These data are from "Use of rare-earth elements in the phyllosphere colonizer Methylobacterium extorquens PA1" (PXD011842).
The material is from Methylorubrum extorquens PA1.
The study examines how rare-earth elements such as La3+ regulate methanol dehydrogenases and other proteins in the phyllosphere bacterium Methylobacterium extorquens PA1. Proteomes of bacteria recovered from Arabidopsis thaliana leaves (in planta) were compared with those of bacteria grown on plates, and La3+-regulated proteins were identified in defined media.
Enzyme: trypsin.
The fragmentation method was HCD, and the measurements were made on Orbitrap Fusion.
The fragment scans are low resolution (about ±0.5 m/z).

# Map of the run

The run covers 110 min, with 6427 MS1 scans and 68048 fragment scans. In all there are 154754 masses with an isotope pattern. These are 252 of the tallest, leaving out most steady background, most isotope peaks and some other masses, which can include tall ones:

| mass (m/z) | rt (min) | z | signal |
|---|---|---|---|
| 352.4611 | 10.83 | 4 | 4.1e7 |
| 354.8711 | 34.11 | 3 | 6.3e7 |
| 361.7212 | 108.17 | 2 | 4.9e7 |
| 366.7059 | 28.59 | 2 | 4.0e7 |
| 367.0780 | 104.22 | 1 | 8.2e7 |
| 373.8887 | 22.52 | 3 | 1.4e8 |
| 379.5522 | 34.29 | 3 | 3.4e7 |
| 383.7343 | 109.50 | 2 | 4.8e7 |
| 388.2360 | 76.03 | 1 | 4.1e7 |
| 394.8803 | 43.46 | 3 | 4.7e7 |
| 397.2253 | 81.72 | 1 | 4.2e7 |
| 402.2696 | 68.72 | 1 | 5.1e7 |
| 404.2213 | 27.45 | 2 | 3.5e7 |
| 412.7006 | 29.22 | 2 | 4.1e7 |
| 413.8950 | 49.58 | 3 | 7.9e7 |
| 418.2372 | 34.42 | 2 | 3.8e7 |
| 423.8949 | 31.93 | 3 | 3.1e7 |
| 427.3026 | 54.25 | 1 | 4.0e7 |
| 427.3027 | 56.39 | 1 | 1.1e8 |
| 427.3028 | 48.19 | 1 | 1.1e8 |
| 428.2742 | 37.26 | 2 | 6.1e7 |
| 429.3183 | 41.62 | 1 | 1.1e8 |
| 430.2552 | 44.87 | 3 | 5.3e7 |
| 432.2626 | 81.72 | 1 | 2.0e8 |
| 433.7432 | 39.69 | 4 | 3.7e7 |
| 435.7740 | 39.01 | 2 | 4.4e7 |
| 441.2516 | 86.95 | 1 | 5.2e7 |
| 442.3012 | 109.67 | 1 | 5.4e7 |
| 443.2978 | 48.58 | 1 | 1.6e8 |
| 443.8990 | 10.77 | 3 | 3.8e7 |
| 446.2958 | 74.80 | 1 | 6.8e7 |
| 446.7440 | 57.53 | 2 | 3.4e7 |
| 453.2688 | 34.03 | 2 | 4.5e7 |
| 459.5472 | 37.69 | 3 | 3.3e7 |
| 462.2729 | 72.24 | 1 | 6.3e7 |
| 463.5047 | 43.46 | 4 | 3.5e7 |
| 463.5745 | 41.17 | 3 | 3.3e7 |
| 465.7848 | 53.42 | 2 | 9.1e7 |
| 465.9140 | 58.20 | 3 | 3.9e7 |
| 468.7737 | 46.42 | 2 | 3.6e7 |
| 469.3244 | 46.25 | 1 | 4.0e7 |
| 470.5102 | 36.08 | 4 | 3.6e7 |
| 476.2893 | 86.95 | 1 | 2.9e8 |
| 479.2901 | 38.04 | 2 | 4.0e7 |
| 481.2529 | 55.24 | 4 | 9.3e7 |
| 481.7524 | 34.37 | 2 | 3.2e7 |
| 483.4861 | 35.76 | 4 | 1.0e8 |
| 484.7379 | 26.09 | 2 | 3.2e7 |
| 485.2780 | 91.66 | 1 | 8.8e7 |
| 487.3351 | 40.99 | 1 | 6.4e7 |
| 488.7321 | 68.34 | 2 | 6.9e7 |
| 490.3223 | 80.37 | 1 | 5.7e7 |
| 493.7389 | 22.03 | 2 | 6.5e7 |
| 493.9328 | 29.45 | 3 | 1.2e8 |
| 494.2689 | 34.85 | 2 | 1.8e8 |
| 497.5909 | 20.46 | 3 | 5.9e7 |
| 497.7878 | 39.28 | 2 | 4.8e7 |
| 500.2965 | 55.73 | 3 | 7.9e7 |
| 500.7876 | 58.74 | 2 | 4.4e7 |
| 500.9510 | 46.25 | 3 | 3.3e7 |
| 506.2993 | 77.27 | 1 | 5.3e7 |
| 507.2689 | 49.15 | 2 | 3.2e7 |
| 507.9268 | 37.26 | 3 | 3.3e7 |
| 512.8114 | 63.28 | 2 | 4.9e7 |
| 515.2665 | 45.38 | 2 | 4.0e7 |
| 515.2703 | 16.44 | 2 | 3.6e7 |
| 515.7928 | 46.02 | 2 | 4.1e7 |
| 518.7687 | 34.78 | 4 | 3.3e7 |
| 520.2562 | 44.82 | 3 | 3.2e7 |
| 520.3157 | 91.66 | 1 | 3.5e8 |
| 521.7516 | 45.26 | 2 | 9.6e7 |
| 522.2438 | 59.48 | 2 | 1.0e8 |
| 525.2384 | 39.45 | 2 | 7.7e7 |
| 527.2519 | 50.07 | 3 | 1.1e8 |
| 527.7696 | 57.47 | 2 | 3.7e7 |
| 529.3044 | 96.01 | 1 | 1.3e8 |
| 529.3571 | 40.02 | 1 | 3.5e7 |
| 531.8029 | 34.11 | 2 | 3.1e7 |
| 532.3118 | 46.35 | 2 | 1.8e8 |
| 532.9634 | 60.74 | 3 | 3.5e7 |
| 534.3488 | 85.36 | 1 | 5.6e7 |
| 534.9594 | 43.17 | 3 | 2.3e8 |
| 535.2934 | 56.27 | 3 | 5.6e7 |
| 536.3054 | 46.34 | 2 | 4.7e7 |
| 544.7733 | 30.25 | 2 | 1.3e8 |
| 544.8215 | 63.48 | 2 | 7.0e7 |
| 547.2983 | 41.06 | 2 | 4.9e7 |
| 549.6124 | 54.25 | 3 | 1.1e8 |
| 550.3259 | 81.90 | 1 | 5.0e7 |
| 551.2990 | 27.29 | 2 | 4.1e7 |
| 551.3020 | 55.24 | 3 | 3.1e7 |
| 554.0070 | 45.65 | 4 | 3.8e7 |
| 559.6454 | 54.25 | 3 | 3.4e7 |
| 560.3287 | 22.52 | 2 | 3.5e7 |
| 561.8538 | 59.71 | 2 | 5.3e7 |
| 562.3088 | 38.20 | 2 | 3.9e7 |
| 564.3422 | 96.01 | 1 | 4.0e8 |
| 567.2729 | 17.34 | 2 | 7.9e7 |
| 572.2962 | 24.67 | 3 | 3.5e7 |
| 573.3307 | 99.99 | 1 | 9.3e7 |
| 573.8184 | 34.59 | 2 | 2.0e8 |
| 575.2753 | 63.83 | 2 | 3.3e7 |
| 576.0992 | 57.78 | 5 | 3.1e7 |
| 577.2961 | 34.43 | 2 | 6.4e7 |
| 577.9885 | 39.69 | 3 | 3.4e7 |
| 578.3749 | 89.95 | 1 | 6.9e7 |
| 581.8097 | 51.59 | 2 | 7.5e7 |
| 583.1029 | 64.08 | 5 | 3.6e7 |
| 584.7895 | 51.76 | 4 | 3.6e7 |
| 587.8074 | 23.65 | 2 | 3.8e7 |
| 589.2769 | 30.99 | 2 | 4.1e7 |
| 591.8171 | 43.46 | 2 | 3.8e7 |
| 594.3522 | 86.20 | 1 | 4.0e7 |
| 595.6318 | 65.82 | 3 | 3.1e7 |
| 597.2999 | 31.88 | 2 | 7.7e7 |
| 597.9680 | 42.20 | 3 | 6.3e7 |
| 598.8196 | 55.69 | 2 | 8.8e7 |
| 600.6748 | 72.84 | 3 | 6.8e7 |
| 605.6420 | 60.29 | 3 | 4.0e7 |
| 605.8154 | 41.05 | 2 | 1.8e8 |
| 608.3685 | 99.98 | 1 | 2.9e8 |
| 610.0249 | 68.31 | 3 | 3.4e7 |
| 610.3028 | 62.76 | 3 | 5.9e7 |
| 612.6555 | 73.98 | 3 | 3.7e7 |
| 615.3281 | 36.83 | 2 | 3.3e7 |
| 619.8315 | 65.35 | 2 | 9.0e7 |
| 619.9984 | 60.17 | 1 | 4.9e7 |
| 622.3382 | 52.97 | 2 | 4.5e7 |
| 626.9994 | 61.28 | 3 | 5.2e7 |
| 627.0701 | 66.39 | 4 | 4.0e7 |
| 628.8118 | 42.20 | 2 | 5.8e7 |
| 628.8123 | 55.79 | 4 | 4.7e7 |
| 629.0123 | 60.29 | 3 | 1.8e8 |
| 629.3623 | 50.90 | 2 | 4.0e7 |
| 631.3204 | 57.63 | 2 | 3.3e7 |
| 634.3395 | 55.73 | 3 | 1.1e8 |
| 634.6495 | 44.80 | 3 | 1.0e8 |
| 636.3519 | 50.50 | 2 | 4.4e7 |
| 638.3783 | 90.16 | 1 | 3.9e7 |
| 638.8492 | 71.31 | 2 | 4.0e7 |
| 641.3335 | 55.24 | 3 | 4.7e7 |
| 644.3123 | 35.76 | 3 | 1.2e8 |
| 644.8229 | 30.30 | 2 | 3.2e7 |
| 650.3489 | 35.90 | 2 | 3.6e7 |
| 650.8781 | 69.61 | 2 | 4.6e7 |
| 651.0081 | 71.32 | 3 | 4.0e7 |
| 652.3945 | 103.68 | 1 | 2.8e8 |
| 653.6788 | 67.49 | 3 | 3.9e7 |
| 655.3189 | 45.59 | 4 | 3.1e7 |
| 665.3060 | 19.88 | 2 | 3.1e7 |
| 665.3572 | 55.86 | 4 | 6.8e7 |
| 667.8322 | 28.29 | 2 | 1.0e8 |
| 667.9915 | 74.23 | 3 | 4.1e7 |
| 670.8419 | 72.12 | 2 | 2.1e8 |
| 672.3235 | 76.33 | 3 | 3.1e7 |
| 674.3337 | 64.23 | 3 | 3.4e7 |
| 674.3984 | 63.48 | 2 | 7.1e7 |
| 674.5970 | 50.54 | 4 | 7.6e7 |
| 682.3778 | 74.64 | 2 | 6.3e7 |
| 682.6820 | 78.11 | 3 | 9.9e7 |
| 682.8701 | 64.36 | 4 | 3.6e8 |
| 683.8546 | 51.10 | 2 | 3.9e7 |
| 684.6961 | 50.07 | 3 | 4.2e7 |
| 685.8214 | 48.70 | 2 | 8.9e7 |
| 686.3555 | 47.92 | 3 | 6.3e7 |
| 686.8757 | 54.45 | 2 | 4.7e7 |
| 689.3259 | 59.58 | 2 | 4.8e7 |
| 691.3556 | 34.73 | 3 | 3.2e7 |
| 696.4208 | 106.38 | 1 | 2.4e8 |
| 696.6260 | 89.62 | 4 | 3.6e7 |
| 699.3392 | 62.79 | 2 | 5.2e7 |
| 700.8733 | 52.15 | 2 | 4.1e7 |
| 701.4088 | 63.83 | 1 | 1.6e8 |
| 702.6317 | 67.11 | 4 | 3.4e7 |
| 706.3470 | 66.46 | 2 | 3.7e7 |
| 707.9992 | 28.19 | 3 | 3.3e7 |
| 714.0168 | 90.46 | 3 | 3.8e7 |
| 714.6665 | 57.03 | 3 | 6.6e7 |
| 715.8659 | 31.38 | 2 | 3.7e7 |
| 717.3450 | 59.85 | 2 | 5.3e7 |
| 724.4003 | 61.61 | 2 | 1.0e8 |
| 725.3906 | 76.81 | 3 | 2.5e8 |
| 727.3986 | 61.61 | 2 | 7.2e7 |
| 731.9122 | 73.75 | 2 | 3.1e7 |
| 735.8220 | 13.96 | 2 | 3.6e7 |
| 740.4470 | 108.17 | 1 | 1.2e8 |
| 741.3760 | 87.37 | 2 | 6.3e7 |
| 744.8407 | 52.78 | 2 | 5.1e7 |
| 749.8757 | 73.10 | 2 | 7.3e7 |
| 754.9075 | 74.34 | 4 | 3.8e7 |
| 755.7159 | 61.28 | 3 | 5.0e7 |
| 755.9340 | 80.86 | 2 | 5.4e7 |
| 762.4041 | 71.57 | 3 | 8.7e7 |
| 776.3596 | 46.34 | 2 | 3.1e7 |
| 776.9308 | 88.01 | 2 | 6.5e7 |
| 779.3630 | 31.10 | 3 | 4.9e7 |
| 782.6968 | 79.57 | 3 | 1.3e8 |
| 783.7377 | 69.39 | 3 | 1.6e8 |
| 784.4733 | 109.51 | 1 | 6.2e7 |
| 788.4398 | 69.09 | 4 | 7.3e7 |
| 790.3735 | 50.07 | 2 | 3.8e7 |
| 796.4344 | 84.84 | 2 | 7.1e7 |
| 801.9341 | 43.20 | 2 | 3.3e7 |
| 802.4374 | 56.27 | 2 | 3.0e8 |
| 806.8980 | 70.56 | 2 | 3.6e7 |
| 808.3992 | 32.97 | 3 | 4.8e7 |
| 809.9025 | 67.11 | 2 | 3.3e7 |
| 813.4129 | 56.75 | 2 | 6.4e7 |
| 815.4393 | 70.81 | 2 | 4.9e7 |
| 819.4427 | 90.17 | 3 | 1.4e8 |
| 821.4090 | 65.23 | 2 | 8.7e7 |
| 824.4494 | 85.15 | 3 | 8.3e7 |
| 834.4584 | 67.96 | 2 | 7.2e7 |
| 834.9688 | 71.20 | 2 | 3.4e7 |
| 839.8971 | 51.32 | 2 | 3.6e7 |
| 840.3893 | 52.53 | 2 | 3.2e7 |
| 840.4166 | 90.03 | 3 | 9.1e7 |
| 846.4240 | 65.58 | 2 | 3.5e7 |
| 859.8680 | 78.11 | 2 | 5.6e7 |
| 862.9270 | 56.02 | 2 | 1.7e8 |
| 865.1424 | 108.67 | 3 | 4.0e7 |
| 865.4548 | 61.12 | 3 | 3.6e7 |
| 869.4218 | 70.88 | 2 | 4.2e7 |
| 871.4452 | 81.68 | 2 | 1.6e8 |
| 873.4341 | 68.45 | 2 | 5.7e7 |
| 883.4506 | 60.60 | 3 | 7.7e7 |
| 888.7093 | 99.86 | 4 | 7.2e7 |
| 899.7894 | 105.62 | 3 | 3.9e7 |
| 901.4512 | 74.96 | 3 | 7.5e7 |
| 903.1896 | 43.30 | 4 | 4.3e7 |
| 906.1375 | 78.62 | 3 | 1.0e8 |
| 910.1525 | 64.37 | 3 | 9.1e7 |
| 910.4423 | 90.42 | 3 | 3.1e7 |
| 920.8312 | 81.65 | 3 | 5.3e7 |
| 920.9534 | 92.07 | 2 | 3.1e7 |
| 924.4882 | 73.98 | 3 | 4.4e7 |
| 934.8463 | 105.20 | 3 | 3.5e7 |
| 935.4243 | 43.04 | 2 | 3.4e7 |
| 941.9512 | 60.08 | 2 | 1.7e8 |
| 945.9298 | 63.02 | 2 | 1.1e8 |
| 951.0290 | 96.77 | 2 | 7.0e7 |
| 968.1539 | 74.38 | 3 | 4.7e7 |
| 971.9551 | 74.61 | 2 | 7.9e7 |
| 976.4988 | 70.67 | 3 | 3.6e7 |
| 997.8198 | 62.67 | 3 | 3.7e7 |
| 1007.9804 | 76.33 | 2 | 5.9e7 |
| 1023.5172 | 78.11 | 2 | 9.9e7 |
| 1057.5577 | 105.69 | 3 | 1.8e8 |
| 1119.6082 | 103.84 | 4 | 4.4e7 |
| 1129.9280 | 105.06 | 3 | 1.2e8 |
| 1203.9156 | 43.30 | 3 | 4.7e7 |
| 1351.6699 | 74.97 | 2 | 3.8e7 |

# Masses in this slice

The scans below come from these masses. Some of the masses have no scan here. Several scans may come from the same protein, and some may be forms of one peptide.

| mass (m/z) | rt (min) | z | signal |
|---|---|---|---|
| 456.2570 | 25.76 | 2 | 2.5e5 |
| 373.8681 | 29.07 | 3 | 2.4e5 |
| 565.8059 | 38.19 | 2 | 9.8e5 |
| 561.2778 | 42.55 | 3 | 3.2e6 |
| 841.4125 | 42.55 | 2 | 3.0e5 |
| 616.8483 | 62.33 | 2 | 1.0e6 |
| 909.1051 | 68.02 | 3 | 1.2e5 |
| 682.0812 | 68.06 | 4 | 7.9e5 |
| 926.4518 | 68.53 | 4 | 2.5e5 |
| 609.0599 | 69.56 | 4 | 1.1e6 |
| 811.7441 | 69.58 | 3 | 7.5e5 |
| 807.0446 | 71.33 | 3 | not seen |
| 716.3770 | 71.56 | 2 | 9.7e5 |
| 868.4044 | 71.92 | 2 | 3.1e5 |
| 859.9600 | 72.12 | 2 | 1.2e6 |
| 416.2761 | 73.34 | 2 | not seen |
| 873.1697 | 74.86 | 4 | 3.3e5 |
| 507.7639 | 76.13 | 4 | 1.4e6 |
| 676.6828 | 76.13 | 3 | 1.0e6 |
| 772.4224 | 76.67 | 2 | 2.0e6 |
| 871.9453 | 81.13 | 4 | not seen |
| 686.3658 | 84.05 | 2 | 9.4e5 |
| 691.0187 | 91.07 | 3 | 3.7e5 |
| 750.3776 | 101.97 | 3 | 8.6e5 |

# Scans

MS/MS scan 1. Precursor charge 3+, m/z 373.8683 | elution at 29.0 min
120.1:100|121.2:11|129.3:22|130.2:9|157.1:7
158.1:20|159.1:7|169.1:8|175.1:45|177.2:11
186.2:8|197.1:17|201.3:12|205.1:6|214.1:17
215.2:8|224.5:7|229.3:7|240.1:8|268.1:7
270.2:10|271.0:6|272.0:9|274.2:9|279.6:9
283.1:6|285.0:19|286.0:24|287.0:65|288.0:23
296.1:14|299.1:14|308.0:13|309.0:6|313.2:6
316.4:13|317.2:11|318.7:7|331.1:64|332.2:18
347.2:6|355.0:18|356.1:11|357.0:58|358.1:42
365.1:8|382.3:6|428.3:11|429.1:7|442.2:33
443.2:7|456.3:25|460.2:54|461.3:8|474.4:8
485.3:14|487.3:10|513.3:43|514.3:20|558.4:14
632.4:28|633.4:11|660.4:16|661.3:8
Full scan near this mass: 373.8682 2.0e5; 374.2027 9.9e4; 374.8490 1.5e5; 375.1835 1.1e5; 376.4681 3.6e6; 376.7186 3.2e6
Proposed sequence: GRIEGFEGVR
Estimated confidence: highly likely
From: Transporter substrate-binding domain-containing protein (KEC54_07700, A0AAX3WLI3, Methylorubrum extorquens)
Peak identities: 120.1 = imm. F | 157.1 = y1-H2O | 158.1 = y1-NH3 | 175.1 = y1 | 186.2 = a2 | 214.1 = b2 | 274.2 = y2 | 299.1 = a3 | 313.2 = y3-H2O | 331.1 = y3 | 428.3 = a4 | 442.2 = y4-H2O | 456.3 = b4 | 460.2 = y4 | 461.3 = y4 isotope | 513.3 = b5 | 514.3 = b5 isotope | 660.4 = b6 | 661.3 = b6 isotope

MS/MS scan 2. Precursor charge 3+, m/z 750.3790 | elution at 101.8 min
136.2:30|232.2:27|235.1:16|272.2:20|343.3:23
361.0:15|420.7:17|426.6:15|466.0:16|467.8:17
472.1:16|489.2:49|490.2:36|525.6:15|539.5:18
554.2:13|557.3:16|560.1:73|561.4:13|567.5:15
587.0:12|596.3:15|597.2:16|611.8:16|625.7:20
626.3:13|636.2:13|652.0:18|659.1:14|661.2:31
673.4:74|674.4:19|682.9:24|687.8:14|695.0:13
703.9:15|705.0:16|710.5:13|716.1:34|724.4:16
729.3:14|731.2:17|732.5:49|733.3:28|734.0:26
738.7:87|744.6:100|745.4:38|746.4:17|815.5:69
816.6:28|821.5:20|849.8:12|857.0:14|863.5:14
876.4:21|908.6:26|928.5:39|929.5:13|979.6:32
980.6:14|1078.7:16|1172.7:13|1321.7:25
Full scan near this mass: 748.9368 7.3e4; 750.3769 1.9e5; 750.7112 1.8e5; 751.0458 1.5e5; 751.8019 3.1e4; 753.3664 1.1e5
Proposed sequence: SDSRDLAYAVGDALAALAQEGR
Estimated confidence: almost certain
From: Transporter substrate-binding domain-containing protein (KEC54_07700, A0AAX3WLI3, Methylorubrum extorquens)
Peak identities: 136.2 = imm. Y | 232.2 = y2 | 343.3 = y3-H2O | 361.0 = y3 | 489.2 = y4 | 560.1 = y5 | 561.4 = b5 | 636.2 = y13^2+ | 661.2 = b13^2+ | 673.4 = y6 | 815.5 = y8 | 816.6 = y8 isotope | 908.6 = b8 | 928.5 = y9 | 929.5 = y9 isotope | 979.6 = b9 | 1078.7 = b10 | 1321.7 = b13

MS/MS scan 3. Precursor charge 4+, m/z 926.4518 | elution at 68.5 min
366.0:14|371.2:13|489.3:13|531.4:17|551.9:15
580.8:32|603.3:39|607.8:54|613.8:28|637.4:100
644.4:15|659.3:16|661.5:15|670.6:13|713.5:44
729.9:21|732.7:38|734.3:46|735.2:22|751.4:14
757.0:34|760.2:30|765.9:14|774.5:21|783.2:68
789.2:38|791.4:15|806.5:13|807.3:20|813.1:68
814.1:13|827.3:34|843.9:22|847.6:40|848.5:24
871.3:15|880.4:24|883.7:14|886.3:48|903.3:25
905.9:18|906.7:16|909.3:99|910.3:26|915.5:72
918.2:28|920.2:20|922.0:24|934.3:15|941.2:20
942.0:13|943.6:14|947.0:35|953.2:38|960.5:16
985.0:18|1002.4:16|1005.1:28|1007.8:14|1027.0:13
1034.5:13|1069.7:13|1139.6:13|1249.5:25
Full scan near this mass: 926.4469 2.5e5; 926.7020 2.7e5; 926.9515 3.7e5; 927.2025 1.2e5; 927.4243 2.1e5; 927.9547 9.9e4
Proposed sequence: GRIEGFEGVRDLEGHSVAVEGTSASDSLLMNAEGGR
Estimated confidence: highly likely
From: Transporter substrate-binding domain-containing protein (KEC54_07700, A0AAX3WLI3, Methylorubrum extorquens)
Peak identities: 489.3 = y5 | 603.3 = y6 | 637.4 = b18^3+ | 670.6 = b19^3+ | 713.5 = b20^3+ | 729.9 = b13^2+ | 732.7 = b21^3+ | 734.3 = y7 | 735.2 = y7 isotope | 789.2 = b7 | 827.3 = b15^2+ | 847.6 = y8 | 848.5 = y8 isotope | 886.3 = b26^3+ | 915.5 = b27^3+ | 920.2 = b17^2+ or y27^3+ | 922.0 = prec-H2O^4+ | 953.2 = y28^3+ or b28^3+ | 960.5 = y9 | 1005.1 = b19^2+ | 1069.7 = b20^2+ | 1249.5 = y12

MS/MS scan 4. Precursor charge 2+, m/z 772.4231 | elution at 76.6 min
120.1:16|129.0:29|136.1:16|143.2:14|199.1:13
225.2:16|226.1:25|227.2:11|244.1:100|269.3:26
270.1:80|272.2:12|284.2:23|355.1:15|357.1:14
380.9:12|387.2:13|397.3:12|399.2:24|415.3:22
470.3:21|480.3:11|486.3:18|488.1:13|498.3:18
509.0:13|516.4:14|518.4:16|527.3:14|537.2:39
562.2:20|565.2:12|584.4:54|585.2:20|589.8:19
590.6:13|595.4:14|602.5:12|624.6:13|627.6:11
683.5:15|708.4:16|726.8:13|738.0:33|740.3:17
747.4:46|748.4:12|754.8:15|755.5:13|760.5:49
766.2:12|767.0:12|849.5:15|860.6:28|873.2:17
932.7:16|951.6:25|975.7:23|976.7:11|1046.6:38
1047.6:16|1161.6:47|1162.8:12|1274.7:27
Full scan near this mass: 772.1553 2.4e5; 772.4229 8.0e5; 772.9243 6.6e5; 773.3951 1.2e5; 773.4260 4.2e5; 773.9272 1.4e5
Proposed sequence: VGLLDADIYGPSVPK
Estimated confidence: almost certain
From: Iron-sulfur cluster carrier protein (Mchl_5025, B7KTZ9, Methylorubrum extorquens)
Peak identities: 136.1 = imm. Y | 226.1 = y2-H2O | 244.1 = y2 | 270.1 = b3 | 470.3 = a5 | 480.3 = b5-H2O | 498.3 = b5 | 527.3 = y5 | 584.4 = y6 | 585.2 = y6 isotope | 747.4 = y7 | 748.4 = y7 isotope | 860.6 = y8 | 975.7 = y9 | 976.7 = y9 isotope | 1046.6 = y10 | 1047.6 = y10 isotope | 1161.6 = y11 | 1162.8 = y11 isotope | 1274.7 = y12

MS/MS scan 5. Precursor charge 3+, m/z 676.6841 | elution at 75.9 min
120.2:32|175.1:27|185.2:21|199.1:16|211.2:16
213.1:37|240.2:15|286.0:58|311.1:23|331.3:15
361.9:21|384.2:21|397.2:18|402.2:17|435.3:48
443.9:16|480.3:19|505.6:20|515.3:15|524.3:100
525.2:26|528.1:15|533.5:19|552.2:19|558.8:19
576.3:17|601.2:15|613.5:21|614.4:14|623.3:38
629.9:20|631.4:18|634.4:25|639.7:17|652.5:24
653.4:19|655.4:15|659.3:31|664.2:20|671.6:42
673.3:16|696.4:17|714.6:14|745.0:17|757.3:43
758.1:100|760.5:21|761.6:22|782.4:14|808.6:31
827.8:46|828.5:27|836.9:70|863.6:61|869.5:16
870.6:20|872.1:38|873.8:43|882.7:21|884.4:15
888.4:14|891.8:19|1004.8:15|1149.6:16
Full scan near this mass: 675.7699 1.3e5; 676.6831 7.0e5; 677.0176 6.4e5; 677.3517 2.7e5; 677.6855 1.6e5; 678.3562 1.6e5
Proposed sequence: GDLAGTPLADLMLHVPHDR
Estimated confidence: almost certain
From: Transporter substrate-binding domain-containing protein (KEC54_07700, A0AAX3WLI3, Methylorubrum extorquens)
Peak identities: 175.1 = y1 | 286.0 = b3 | 435.3 = y11^3+ | 505.6 = y13^3+ | 515.3 = b6 | 524.3 = y4 | 525.2 = y4 isotope | 623.3 = y5 | 652.5 = y11^2+ | 757.3 = y13^2+ | 760.5 = y6 | 836.9 = y15^2+ | 872.1 = y16^2+ | 873.8 = y7 | 1004.8 = y8

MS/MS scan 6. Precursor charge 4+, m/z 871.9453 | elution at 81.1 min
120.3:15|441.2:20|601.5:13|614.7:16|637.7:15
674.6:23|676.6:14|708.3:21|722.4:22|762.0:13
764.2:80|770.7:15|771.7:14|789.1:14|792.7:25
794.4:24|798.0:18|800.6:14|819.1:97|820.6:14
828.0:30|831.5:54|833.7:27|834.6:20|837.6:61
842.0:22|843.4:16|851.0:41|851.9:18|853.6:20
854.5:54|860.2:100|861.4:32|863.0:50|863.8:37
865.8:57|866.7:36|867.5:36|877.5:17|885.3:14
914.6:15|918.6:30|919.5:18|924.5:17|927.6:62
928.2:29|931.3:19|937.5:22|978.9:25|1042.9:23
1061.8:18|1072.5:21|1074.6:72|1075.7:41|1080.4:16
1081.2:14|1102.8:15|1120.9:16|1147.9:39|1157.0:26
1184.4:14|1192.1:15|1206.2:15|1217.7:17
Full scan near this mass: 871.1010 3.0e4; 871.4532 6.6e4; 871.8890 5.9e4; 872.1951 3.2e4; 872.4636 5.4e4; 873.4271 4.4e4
Proposed sequence: unassigned

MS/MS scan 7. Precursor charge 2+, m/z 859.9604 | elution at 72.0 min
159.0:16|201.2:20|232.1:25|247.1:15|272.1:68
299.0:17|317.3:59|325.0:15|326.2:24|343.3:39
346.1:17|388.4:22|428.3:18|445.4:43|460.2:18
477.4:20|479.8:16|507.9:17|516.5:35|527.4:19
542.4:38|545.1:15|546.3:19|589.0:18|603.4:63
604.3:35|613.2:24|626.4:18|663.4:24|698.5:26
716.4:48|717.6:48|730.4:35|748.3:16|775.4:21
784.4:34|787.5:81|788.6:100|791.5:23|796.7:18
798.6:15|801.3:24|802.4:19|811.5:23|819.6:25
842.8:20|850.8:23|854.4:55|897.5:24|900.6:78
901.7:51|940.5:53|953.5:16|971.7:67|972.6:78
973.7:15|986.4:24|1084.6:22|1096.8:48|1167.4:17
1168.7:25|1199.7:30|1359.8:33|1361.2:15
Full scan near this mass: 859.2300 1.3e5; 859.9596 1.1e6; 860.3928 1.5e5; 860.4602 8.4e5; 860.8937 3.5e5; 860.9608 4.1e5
Proposed sequence: STTAC[Carbamidomethyl]NLALALSAQGLK
Estimated confidence: almost certain
From: Iron-sulfur cluster carrier protein (Mchl_5025, B7KTZ9, Methylorubrum extorquens)
Peak identities: 317.3 = y3 | 343.3 = b4-H2O | 428.3 = y4-NH3 | 445.4 = y4 | 516.5 = y5 | 603.4 = y6 | 698.5 = y7-H2O | 716.4 = y7 | 730.4 = b7-H2O | 748.3 = b7 | 787.5 = y8 | 850.8 = prec-H2O^2+ | 900.6 = y9 | 901.7 = y9 isotope | 971.7 = y10 | 1084.6 = y11

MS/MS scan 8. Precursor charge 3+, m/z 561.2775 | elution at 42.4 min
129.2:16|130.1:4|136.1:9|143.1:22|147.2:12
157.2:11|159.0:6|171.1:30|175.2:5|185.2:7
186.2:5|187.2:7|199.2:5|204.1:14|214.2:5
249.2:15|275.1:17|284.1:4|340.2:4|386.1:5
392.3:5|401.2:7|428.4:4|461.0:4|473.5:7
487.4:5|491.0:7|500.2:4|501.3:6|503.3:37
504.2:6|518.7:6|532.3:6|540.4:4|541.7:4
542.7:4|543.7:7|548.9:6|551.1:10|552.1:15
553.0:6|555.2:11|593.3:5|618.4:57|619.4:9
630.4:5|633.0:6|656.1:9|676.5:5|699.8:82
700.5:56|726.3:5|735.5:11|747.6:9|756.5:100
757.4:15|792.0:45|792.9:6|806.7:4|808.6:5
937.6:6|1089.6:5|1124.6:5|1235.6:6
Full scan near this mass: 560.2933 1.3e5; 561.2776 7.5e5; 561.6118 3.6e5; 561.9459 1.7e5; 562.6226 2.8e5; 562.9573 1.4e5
Proposed sequence: VAIYDDNRPFSEAGK
Estimated confidence: almost certain
From: Transporter substrate-binding domain-containing protein (KEC54_07700, A0AAX3WLI3, Methylorubrum extorquens)
Peak identities: 129.2 = y1-H2O or y3-H2O^2+ | 136.1 = imm. Y | 143.1 = a2 | 147.2 = y1 | 171.1 = b2 | 204.1 = y2 | 275.1 = y3 | 284.1 = b3 | 503.3 = y9^2+ | 552.1 = y10-H2O^2+ or y10-NH3^2+ | 555.2 = prec-H2O^3+ | 618.4 = y11^2+ | 699.8 = y12^2+ | 735.5 = y7 | 747.6 = y13-H2O^2+ | 756.5 = y13^2+ | 792.0 = y14^2+ | 1235.6 = y11

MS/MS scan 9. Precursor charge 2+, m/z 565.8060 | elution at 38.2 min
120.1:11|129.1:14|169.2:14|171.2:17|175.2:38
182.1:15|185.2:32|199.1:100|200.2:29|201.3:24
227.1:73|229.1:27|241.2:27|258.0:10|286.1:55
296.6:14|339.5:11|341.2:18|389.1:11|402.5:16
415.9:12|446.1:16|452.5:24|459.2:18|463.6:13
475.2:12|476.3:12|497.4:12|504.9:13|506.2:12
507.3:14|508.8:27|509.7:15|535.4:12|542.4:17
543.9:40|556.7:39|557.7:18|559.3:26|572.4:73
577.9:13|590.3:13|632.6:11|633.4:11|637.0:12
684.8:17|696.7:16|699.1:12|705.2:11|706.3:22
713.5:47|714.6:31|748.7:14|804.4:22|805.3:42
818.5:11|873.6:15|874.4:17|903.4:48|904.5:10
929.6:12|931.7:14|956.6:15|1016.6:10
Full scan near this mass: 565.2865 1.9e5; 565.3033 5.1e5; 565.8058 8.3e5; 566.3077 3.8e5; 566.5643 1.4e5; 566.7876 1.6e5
Proposed sequence: TRWDLGGAVR
Estimated confidence: more likely than not
Other contenders: LLVVDDHYR as its M+1 isotope, less likely
Another sequence also explains some of the peaks.
From: Transporter substrate-binding domain-containing protein (KEC54_07700, A0AAX3WLI3, Methylorubrum extorquens), if the peptide is right
Peak identities under the best match: 175.2 = y1 | 241.2 = b2-NH3 | 258.0 = b2 | 459.2 = y5 | 556.7 = prec-H2O^2+ | 559.3 = b4 | 572.4 = y6 | 873.6 = y8 | 956.6 = b9

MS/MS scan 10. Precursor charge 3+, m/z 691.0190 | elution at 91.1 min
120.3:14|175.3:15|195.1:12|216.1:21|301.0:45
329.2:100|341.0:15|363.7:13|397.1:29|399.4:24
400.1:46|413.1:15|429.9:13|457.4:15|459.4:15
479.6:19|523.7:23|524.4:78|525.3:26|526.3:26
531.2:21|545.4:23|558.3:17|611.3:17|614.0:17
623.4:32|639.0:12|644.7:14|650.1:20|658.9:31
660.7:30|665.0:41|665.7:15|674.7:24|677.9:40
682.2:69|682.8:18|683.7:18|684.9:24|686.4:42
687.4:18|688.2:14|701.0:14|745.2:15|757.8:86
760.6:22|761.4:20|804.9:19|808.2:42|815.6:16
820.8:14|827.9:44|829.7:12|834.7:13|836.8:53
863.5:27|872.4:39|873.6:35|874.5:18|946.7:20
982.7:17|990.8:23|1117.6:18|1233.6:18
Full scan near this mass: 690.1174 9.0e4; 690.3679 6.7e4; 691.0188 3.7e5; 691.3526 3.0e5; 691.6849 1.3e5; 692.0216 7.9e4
Relative to scan 5, this peptide measures about 43.00 Da heavier. The peaks in common include scan 5's y1, y4, y5, y6, y7, y15^2+ and y16^2+. Shifted by that mass: that scan's b3 to 329.2, b6 to 558.3.
Proposed sequence: [Carbamyl]-GDLAGTPLADLMLHVPHDR
Estimated confidence: highly likely
From: Transporter substrate-binding domain-containing protein (KEC54_07700, A0AAX3WLI3, Methylorubrum extorquens)
Peak identities: 175.3 = y1 | 216.1 = b2 | 329.2 = b3 | 400.1 = b4 | 457.4 = b5 | 524.4 = y4 | 525.3 = y4 isotope | 558.3 = b6 | 623.4 = y5 | 757.8 = y13^2+ | 760.6 = y6 | 808.2 = y14^2+ | 836.8 = y15^2+ | 872.4 = y16^2+ | 873.6 = y7 | 874.5 = y7 isotope | 1117.6 = y9

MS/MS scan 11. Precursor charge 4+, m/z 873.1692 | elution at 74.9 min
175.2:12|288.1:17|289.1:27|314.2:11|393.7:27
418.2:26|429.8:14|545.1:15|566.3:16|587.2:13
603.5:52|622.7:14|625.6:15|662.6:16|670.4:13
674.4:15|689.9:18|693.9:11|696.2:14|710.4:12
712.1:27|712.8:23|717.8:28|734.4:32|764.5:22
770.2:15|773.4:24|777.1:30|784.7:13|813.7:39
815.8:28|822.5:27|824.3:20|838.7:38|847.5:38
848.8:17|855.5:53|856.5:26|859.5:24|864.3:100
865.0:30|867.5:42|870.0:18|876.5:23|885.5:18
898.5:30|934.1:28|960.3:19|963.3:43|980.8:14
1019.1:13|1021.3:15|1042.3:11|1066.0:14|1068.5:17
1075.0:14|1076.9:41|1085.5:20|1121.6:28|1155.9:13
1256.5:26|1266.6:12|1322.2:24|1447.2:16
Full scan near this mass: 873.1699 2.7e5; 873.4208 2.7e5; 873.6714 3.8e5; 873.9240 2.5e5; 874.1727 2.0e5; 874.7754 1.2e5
Relative to scan 3, the neutral mass is about 213.13 Da lighter. Recurring here: scan 3's y6, y7 and y8. Moved by the same mass, divided by the ion's charge: scan 3's b19^2+ to 898.5 (b17^2+ here).
Proposed sequence: IEGFEGVRDLEGHSVAVEGTSASDSLLMNAEGGR
Estimated confidence: highly likely
From: Transporter substrate-binding domain-containing protein (KEC54_07700, A0AAX3WLI3, Methylorubrum extorquens)
Peak identities: 175.2 = y1 | 289.1 = y3 | 418.2 = y4 | 603.5 = y6 | 625.6 = y12^2+ | 734.4 = y7 | 777.1 = b23^3+ | 813.7 = b15^2+ | 847.5 = y8 | 898.5 = b17^2+ | 963.3 = b18^2+ or b28^3+ | 1042.3 = b20^2+ | 1085.5 = b21^2+ or y22-H2O^2+ | 1322.2 = b26^2+

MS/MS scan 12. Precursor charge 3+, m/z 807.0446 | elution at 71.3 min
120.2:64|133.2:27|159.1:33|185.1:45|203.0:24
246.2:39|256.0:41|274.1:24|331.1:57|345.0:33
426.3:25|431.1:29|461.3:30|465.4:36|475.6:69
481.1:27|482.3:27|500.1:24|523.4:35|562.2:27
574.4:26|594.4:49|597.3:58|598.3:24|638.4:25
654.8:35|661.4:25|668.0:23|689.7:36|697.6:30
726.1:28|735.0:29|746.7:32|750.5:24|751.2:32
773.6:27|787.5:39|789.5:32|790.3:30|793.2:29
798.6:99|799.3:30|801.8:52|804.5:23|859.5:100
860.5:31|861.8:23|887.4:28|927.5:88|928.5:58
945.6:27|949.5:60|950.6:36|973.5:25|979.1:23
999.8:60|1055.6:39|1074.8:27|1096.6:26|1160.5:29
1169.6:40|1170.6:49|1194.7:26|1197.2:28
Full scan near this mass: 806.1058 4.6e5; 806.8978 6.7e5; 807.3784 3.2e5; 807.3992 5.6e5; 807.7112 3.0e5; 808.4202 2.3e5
Proposed sequence: C[Carbamidomethyl]LAEGFAYQGEPFPTLDNHPR
Estimated confidence: almost certain
From: Malto-oligosyltrehalose trehalohydrolase (TK0001_3087, A0A2N9AQW4, Methylorubrum extorquens)
Peak identities: 120.2 = imm. F | 133.2 = a1 | 246.2 = a2 | 274.1 = b2 | 523.4 = y4 | 597.3 = y10^2+ | 638.4 = y5 | 751.2 = y6 | 949.5 = y8 | 950.6 = y8 isotope | 973.5 = y17^2+ | 1074.8 = b19^2+ | 1096.6 = y9

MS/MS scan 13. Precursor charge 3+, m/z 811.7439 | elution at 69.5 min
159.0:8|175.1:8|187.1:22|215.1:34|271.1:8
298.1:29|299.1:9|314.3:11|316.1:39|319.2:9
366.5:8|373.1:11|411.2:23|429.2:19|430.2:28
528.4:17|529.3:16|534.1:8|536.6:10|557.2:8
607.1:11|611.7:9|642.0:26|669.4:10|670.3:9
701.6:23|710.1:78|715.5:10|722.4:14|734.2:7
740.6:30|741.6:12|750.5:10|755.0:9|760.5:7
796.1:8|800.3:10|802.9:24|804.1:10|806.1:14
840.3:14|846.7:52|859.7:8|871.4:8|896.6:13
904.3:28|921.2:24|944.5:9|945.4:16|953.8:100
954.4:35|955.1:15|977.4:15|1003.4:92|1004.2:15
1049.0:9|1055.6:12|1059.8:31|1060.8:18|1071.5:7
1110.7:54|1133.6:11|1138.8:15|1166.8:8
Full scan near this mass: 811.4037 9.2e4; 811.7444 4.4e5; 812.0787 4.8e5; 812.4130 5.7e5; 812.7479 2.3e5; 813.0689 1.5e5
Proposed sequence: DVTLVVDGTDHPIPDVGEGWRR
Estimated confidence: almost certain
From: Malto-oligosyltrehalose trehalohydrolase (TK0001_3087, A0A2N9AQW4, Methylorubrum extorquens)
Peak identities: 159.0 = imm. W | 175.1 = y1 | 187.1 = a2 | 215.1 = b2 | 298.1 = b3-H2O | 314.3 = b6^2+ or y2-NH3 | 316.1 = b3 | 411.2 = b4-H2O | 429.2 = b4 | 430.2 = y7^2+ | 528.4 = b5 | 557.2 = y4-NH3 | 710.1 = y12^2+ | 740.6 = y20^3+ | 760.5 = y6 | 846.7 = y15^2+ | 904.3 = y16^2+ | 953.8 = y17^2+ | 1003.4 = y18^2+ | 1059.8 = y19^2+ | 1071.5 = y9

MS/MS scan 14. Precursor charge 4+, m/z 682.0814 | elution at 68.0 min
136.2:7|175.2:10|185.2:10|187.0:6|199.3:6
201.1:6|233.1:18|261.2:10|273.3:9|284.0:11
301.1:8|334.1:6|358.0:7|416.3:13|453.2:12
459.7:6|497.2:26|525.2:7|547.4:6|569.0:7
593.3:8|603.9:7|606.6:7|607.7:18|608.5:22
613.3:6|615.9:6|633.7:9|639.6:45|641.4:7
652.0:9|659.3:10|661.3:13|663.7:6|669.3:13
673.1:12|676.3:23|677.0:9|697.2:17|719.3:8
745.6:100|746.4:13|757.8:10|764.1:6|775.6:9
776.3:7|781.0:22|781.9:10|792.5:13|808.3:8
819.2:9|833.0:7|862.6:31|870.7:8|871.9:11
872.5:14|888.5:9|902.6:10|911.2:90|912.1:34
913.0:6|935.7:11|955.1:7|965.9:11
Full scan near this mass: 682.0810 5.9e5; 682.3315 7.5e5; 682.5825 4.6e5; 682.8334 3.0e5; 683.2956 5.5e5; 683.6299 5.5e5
Proposed sequence: NWGYDGVLPYAPDSAYGRPDDLKR
Estimated confidence: almost certain
From: a variant or close relative of Malto-oligosyltrehalose trehalohydrolase (TK0001_3087, A0A2N9AQW4, Methylorubrum extorquens)
Peak identities: 136.2 = imm. Y | 175.2 = y1 | 273.3 = a2 | 284.0 = b2-NH3 | 301.1 = b2 | 358.0 = b3 | 416.3 = y3 | 639.6 = y11^2+ or y17-H2O^3+ | 697.2 = y12^2+ | 745.6 = y13^2+ | 781.0 = y14^2+ | 792.5 = b7 | 862.6 = y15^2+ | 911.2 = y16^2+

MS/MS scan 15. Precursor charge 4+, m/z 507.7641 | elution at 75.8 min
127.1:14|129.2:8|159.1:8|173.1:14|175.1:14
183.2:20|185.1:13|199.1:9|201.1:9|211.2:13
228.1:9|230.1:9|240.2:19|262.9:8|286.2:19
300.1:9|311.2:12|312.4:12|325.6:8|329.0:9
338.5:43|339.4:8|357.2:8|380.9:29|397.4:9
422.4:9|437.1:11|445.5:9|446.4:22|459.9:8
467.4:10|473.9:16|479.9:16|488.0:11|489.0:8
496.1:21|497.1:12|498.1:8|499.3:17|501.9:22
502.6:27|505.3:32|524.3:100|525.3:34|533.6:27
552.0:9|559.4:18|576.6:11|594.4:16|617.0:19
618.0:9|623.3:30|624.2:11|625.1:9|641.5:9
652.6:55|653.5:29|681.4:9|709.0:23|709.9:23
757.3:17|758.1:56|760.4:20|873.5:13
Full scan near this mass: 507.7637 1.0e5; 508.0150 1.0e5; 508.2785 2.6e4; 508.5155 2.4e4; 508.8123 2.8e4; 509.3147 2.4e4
Same neutral mass as scan 5, in a different charge state and at about the same time. Recurring here: scan 5's b3, y1, y4, y5, y6, y7, y11^2+ and y13^3+.
Proposed sequence: GDLAGTPLADLMLHVPHDR
Estimated confidence: almost certain
From: Transporter substrate-binding domain-containing protein (KEC54_07700, A0AAX3WLI3, Methylorubrum extorquens)
Peak identities: 173.1 = b2 | 175.1 = y1 | 262.9 = y4^2+ | 286.2 = b3 | 357.2 = b4 | 380.9 = y6^2+ | 505.3 = y13^3+ | 524.3 = y4 | 525.3 = y4 isotope | 559.4 = y9^2+ | 594.4 = b7-H2O | 617.0 = y10^2+ | 623.3 = y5 | 624.2 = y5 isotope | 652.6 = y11^2+ | 709.0 = y12^2+ | 760.4 = y6 | 873.5 = y7

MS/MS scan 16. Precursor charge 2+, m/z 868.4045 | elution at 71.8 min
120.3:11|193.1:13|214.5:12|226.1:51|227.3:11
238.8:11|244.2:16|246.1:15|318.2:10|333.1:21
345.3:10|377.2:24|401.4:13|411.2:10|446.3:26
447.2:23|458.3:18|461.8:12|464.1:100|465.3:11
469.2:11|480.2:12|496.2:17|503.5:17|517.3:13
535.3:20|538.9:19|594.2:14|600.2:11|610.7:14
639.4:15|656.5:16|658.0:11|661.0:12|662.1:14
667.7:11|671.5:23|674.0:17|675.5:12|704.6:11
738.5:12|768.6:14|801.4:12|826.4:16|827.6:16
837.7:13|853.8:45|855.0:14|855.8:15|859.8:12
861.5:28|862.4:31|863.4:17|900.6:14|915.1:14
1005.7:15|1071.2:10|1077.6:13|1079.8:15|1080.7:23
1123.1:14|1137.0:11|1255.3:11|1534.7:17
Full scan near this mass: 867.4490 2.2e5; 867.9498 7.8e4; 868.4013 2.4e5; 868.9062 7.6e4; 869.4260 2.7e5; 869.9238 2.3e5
Proposed sequence: AIC[Carbamidomethyl]ATYGVTYTAPQGY
Estimated confidence: highly likely
From: Transporter substrate-binding domain-containing protein (KEC54_07700, A0AAX3WLI3, Methylorubrum extorquens)
Peak identities: 345.3 = b3 | 446.3 = y4-H2O | 464.1 = y4 | 465.3 = y4 isotope | 517.3 = b5 | 535.3 = y5 | 900.6 = y8 | 1534.7 = y14-NH3

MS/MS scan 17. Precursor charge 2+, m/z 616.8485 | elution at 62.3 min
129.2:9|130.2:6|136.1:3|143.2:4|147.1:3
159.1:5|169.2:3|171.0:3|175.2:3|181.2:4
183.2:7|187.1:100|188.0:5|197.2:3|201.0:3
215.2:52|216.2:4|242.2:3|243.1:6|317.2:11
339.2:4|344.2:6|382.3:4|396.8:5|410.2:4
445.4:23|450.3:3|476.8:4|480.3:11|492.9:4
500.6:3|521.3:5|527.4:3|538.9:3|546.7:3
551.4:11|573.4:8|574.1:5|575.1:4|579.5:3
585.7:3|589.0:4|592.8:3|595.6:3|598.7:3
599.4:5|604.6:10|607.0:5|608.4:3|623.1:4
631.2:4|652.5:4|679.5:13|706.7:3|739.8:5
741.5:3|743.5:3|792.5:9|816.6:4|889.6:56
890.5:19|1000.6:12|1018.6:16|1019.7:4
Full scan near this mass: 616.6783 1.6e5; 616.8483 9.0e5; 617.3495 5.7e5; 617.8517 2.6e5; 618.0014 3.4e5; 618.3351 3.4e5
Proposed sequence: TLEPLQAYGLK
Estimated confidence: almost certain
From: Iron-sulfur cluster carrier protein (Mchl_5025, B7KTZ9, Methylorubrum extorquens)
Peak identities: 129.2 = y1-H2O | 136.1 = imm. Y | 147.1 = y1 | 187.1 = a2 | 197.2 = b2-H2O | 215.2 = b2 | 242.2 = y2-H2O | 317.2 = y3 | 344.2 = b3 | 396.8 = y7^2+ | 445.4 = y8^2+ | 480.3 = y4 | 551.4 = y5 | 679.5 = y6 | 792.5 = y7 | 889.6 = y8 | 890.5 = y8 isotope | 1000.6 = y9-H2O | 1018.6 = y9 | 1019.7 = y9 isotope

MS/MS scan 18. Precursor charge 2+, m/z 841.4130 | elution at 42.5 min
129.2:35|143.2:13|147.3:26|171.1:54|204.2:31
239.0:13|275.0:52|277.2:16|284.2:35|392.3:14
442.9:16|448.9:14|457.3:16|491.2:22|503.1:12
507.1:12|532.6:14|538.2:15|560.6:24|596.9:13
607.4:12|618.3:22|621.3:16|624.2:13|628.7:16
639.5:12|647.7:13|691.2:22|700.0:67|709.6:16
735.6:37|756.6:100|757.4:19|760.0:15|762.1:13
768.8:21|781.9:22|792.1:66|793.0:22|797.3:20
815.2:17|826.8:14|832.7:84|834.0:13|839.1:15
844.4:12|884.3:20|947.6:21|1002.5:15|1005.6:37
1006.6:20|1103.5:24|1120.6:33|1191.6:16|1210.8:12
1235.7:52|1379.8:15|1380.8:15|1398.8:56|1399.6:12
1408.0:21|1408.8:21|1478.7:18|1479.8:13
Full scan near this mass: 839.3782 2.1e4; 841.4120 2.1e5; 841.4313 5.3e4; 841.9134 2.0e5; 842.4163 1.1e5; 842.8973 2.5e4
Same neutral mass as scan 8, at another charge and at about the same time. The peaks in common include scan 8's y2, y3, y7, y11, y11^2+, y12^2+, y13^2+ and y14^2+.
Proposed sequence: VAIYDDNRPFSEAGK
Estimated confidence: almost certain
From: Transporter substrate-binding domain-containing protein (KEC54_07700, A0AAX3WLI3, Methylorubrum extorquens)
Peak identities: 129.2 = y1-H2O | 143.2 = a2 | 147.3 = y1 | 171.1 = b2 | 204.2 = y2 | 275.0 = y3 | 284.2 = b3 | 491.2 = y5 | 618.3 = y11^2+ | 621.3 = y6-NH3 | 700.0 = y12^2+ | 735.6 = y7 | 756.6 = y13^2+ | 792.1 = y14^2+ | 832.7 = prec-H2O^2+ | 947.6 = b8 | 1005.6 = y9 | 1006.6 = y9 isotope | 1103.5 = y10-NH3 | 1120.6 = y10 | 1191.6 = b10 | 1235.7 = y11 | 1398.8 = y12 | 1399.6 = y12 isotope | 1478.7 = b13 | 1479.8 = b13 isotope

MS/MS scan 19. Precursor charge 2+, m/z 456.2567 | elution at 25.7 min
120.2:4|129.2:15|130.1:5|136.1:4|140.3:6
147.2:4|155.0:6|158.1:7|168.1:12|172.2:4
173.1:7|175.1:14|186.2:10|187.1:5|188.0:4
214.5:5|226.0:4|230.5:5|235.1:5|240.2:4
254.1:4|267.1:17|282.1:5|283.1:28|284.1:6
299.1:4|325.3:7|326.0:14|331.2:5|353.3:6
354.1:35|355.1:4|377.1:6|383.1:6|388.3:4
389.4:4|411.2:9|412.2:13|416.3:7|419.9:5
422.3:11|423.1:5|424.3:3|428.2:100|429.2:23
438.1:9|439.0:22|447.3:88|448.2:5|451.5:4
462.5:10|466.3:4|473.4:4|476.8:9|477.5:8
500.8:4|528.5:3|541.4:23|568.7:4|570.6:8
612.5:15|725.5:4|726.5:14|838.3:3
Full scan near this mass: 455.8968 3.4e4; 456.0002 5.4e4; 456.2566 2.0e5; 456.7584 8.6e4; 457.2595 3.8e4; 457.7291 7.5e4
Proposed sequence: QGNALPGVR
Estimated confidence: almost certain
From: Iron-sulfur cluster carrier protein (Mchl_5025, B7KTZ9, Methylorubrum extorquens)
Peak identities: 168.1 = b2-H2O | 175.1 = y1 | 186.2 = b2 | 282.1 = b3-H2O | 283.1 = b3-NH3 | 331.2 = y3 | 353.3 = b4-H2O | 354.1 = b4-NH3 | 355.1 = b4-NH3 isotope | 411.2 = y4-NH3 | 428.2 = y4 | 429.2 = y4 isotope | 447.3 = prec-H2O^2+ | 466.3 = b5-H2O | 541.4 = y5 | 612.5 = y6 | 726.5 = y7

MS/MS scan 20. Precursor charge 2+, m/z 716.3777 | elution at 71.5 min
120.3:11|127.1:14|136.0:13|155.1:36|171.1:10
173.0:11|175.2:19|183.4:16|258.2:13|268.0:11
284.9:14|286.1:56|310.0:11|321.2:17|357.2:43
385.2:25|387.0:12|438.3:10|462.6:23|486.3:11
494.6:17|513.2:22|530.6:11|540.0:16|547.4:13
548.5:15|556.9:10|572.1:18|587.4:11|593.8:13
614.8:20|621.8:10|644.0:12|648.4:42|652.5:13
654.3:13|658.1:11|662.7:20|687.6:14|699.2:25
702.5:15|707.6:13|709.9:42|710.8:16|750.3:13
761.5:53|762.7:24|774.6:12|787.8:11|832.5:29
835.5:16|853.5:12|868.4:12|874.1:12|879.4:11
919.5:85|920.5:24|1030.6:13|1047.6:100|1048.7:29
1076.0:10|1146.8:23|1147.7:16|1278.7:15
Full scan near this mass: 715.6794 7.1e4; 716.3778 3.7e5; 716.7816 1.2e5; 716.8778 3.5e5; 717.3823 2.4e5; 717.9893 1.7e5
Proposed sequence: GPMVQSAITQMLR
Estimated confidence: almost certain
From: Iron-sulfur cluster carrier protein (Mchl_5025, B7KTZ9, Methylorubrum extorquens)
Peak identities: 127.1 = a2 | 155.1 = b2 | 175.2 = y1 | 258.2 = a3 | 286.1 = b3 | 357.2 = a4 | 385.2 = b4 | 513.2 = b5 | 547.4 = y4 | 648.4 = y5 | 654.3 = b7-NH3 | 707.6 = prec-H2O^2+ | 761.5 = y6 | 762.7 = y6 isotope | 832.5 = y7 | 868.4 = b9-NH3 | 919.5 = y8 | 920.5 = y8 isotope | 1047.6 = y9 | 1048.7 = y9 isotope | 1146.8 = y10 | 1147.7 = y10 isotope

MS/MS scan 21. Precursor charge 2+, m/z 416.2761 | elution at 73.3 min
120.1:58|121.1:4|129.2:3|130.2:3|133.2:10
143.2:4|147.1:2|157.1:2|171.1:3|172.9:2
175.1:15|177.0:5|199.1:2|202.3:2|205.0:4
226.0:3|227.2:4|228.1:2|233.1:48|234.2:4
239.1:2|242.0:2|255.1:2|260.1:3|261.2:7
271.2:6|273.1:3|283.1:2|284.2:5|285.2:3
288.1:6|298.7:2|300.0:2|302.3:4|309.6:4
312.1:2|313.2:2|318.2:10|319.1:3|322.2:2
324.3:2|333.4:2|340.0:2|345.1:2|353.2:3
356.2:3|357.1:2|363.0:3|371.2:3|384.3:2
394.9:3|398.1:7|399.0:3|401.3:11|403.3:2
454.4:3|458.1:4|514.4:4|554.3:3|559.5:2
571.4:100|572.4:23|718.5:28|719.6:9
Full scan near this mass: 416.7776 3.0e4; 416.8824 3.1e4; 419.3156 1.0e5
Proposed sequence: LFGIILR
Estimated confidence: almost certain
From: RNA polymerase sigma factor (BK022_12165, A0A1S1P5B7, Methylorubrum extorquens)
Peak identities: 120.1 = imm. F | 157.1 = y1-H2O | 175.1 = y1 | 233.1 = a2 | 261.2 = b2 | 271.2 = y2-NH3 | 318.2 = b3 | 384.3 = y3-NH3 | 401.3 = y3 | 514.4 = y4 | 571.4 = y5 | 572.4 = y5 isotope | 718.5 = y6 | 719.6 = y6 isotope

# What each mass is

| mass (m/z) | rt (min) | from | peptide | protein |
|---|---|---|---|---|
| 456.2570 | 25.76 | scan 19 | QGNALPGVR | Iron-sulfur cluster carrier protein (B7KTZ9) |
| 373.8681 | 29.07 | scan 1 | GRIEGFEGVR | Transporter substrate-binding domain-containing protein (A0AAX3WLI3) |
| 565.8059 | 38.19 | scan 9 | TRWDLGGAVR (uncertain) | Transporter substrate-binding domain-containing protein (A0AAX3WLI3), if the peptide is right |
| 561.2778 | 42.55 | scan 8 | VAIYDDNRPFSEAGK | Transporter substrate-binding domain-containing protein (A0AAX3WLI3) |
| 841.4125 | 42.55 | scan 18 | VAIYDDNRPFSEAGK | Transporter substrate-binding domain-containing protein (A0AAX3WLI3) |
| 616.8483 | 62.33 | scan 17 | TLEPLQAYGLK | Iron-sulfur cluster carrier protein (B7KTZ9) |
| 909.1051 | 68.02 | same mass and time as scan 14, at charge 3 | NWGYDGVLPYAPDSAYGRPDDLKR | a variant or close relative of Malto-oligosyltrehalose trehalohydrolase (A0A2N9AQW4) |
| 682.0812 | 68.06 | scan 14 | NWGYDGVLPYAPDSAYGRPDDLKR | a variant or close relative of Malto-oligosyltrehalose trehalohydrolase (A0A2N9AQW4) |
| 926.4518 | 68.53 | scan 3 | GRIEGFEGVRDLEGHSVAVEGTSASDSLLMNAEGGR | Transporter substrate-binding domain-containing protein (A0AAX3WLI3) |
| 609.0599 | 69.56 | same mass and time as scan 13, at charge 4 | DVTLVVDGTDHPIPDVGEGWRR | Malto-oligosyltrehalose trehalohydrolase (A0A2N9AQW4) |
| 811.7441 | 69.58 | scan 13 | DVTLVVDGTDHPIPDVGEGWRR | Malto-oligosyltrehalose trehalohydrolase (A0A2N9AQW4) |
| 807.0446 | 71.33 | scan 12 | C[Carbamidomethyl]LAEGFAYQGEPFPTLDNHPR | Malto-oligosyltrehalose trehalohydrolase (A0A2N9AQW4) |
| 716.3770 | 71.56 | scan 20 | GPMVQSAITQMLR | Iron-sulfur cluster carrier protein (B7KTZ9) |
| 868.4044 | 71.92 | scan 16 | AIC[Carbamidomethyl]ATYGVTYTAPQGY | Transporter substrate-binding domain-containing protein (A0AAX3WLI3) |
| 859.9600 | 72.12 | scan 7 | STTAC[Carbamidomethyl]NLALALSAQGLK | Iron-sulfur cluster carrier protein (B7KTZ9) |
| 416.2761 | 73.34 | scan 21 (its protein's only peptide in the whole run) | LFGIILR | RNA polymerase sigma factor (A0A1S1P5B7) (rests on one peptide) |
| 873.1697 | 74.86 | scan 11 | IEGFEGVRDLEGHSVAVEGTSASDSLLMNAEGGR | Transporter substrate-binding domain-containing protein (A0AAX3WLI3) |
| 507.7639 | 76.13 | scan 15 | GDLAGTPLADLMLHVPHDR | Transporter substrate-binding domain-containing protein (A0AAX3WLI3) |
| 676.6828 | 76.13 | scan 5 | GDLAGTPLADLMLHVPHDR | Transporter substrate-binding domain-containing protein (A0AAX3WLI3) |
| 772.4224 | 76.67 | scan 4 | VGLLDADIYGPSVPK | Iron-sulfur cluster carrier protein (B7KTZ9) |
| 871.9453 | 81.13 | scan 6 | not assigned | - |
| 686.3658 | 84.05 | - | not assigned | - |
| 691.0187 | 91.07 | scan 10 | [Carbamyl]-GDLAGTPLADLMLHVPHDR | Transporter substrate-binding domain-containing protein (A0AAX3WLI3) |
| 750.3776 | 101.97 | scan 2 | SDSRDLAYAVGDALAALAQEGR | Transporter substrate-binding domain-containing protein (A0AAX3WLI3) |

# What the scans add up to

- Scans 1, 2, 3, 5, 8, 10, 11, 15, 16 and 18: 7 peptides of Transporter substrate-binding domain-containing protein (KEC54_07700, A0AAX3WLI3, Methylorubrum extorquens). These scans cover residues 42-56, 100-118, 145-180, 250-271 and 274-289 of its 289 residues. Scan 9 may belong here too.
- Scans 4, 7, 17, 19 and 20: 5 peptides of Iron-sulfur cluster carrier protein (Mchl_5025, B7KTZ9, Methylorubrum extorquens). These scans cover residues 107-115, 130-161, 176-186 and 204-216 of its 375 residues.
- Scans 12, 13 and 14: 3 peptides of Malto-oligosyltrehalose trehalohydrolase (TK0001_3087, A0A2N9AQW4, Methylorubrum extorquens) or of its close relatives.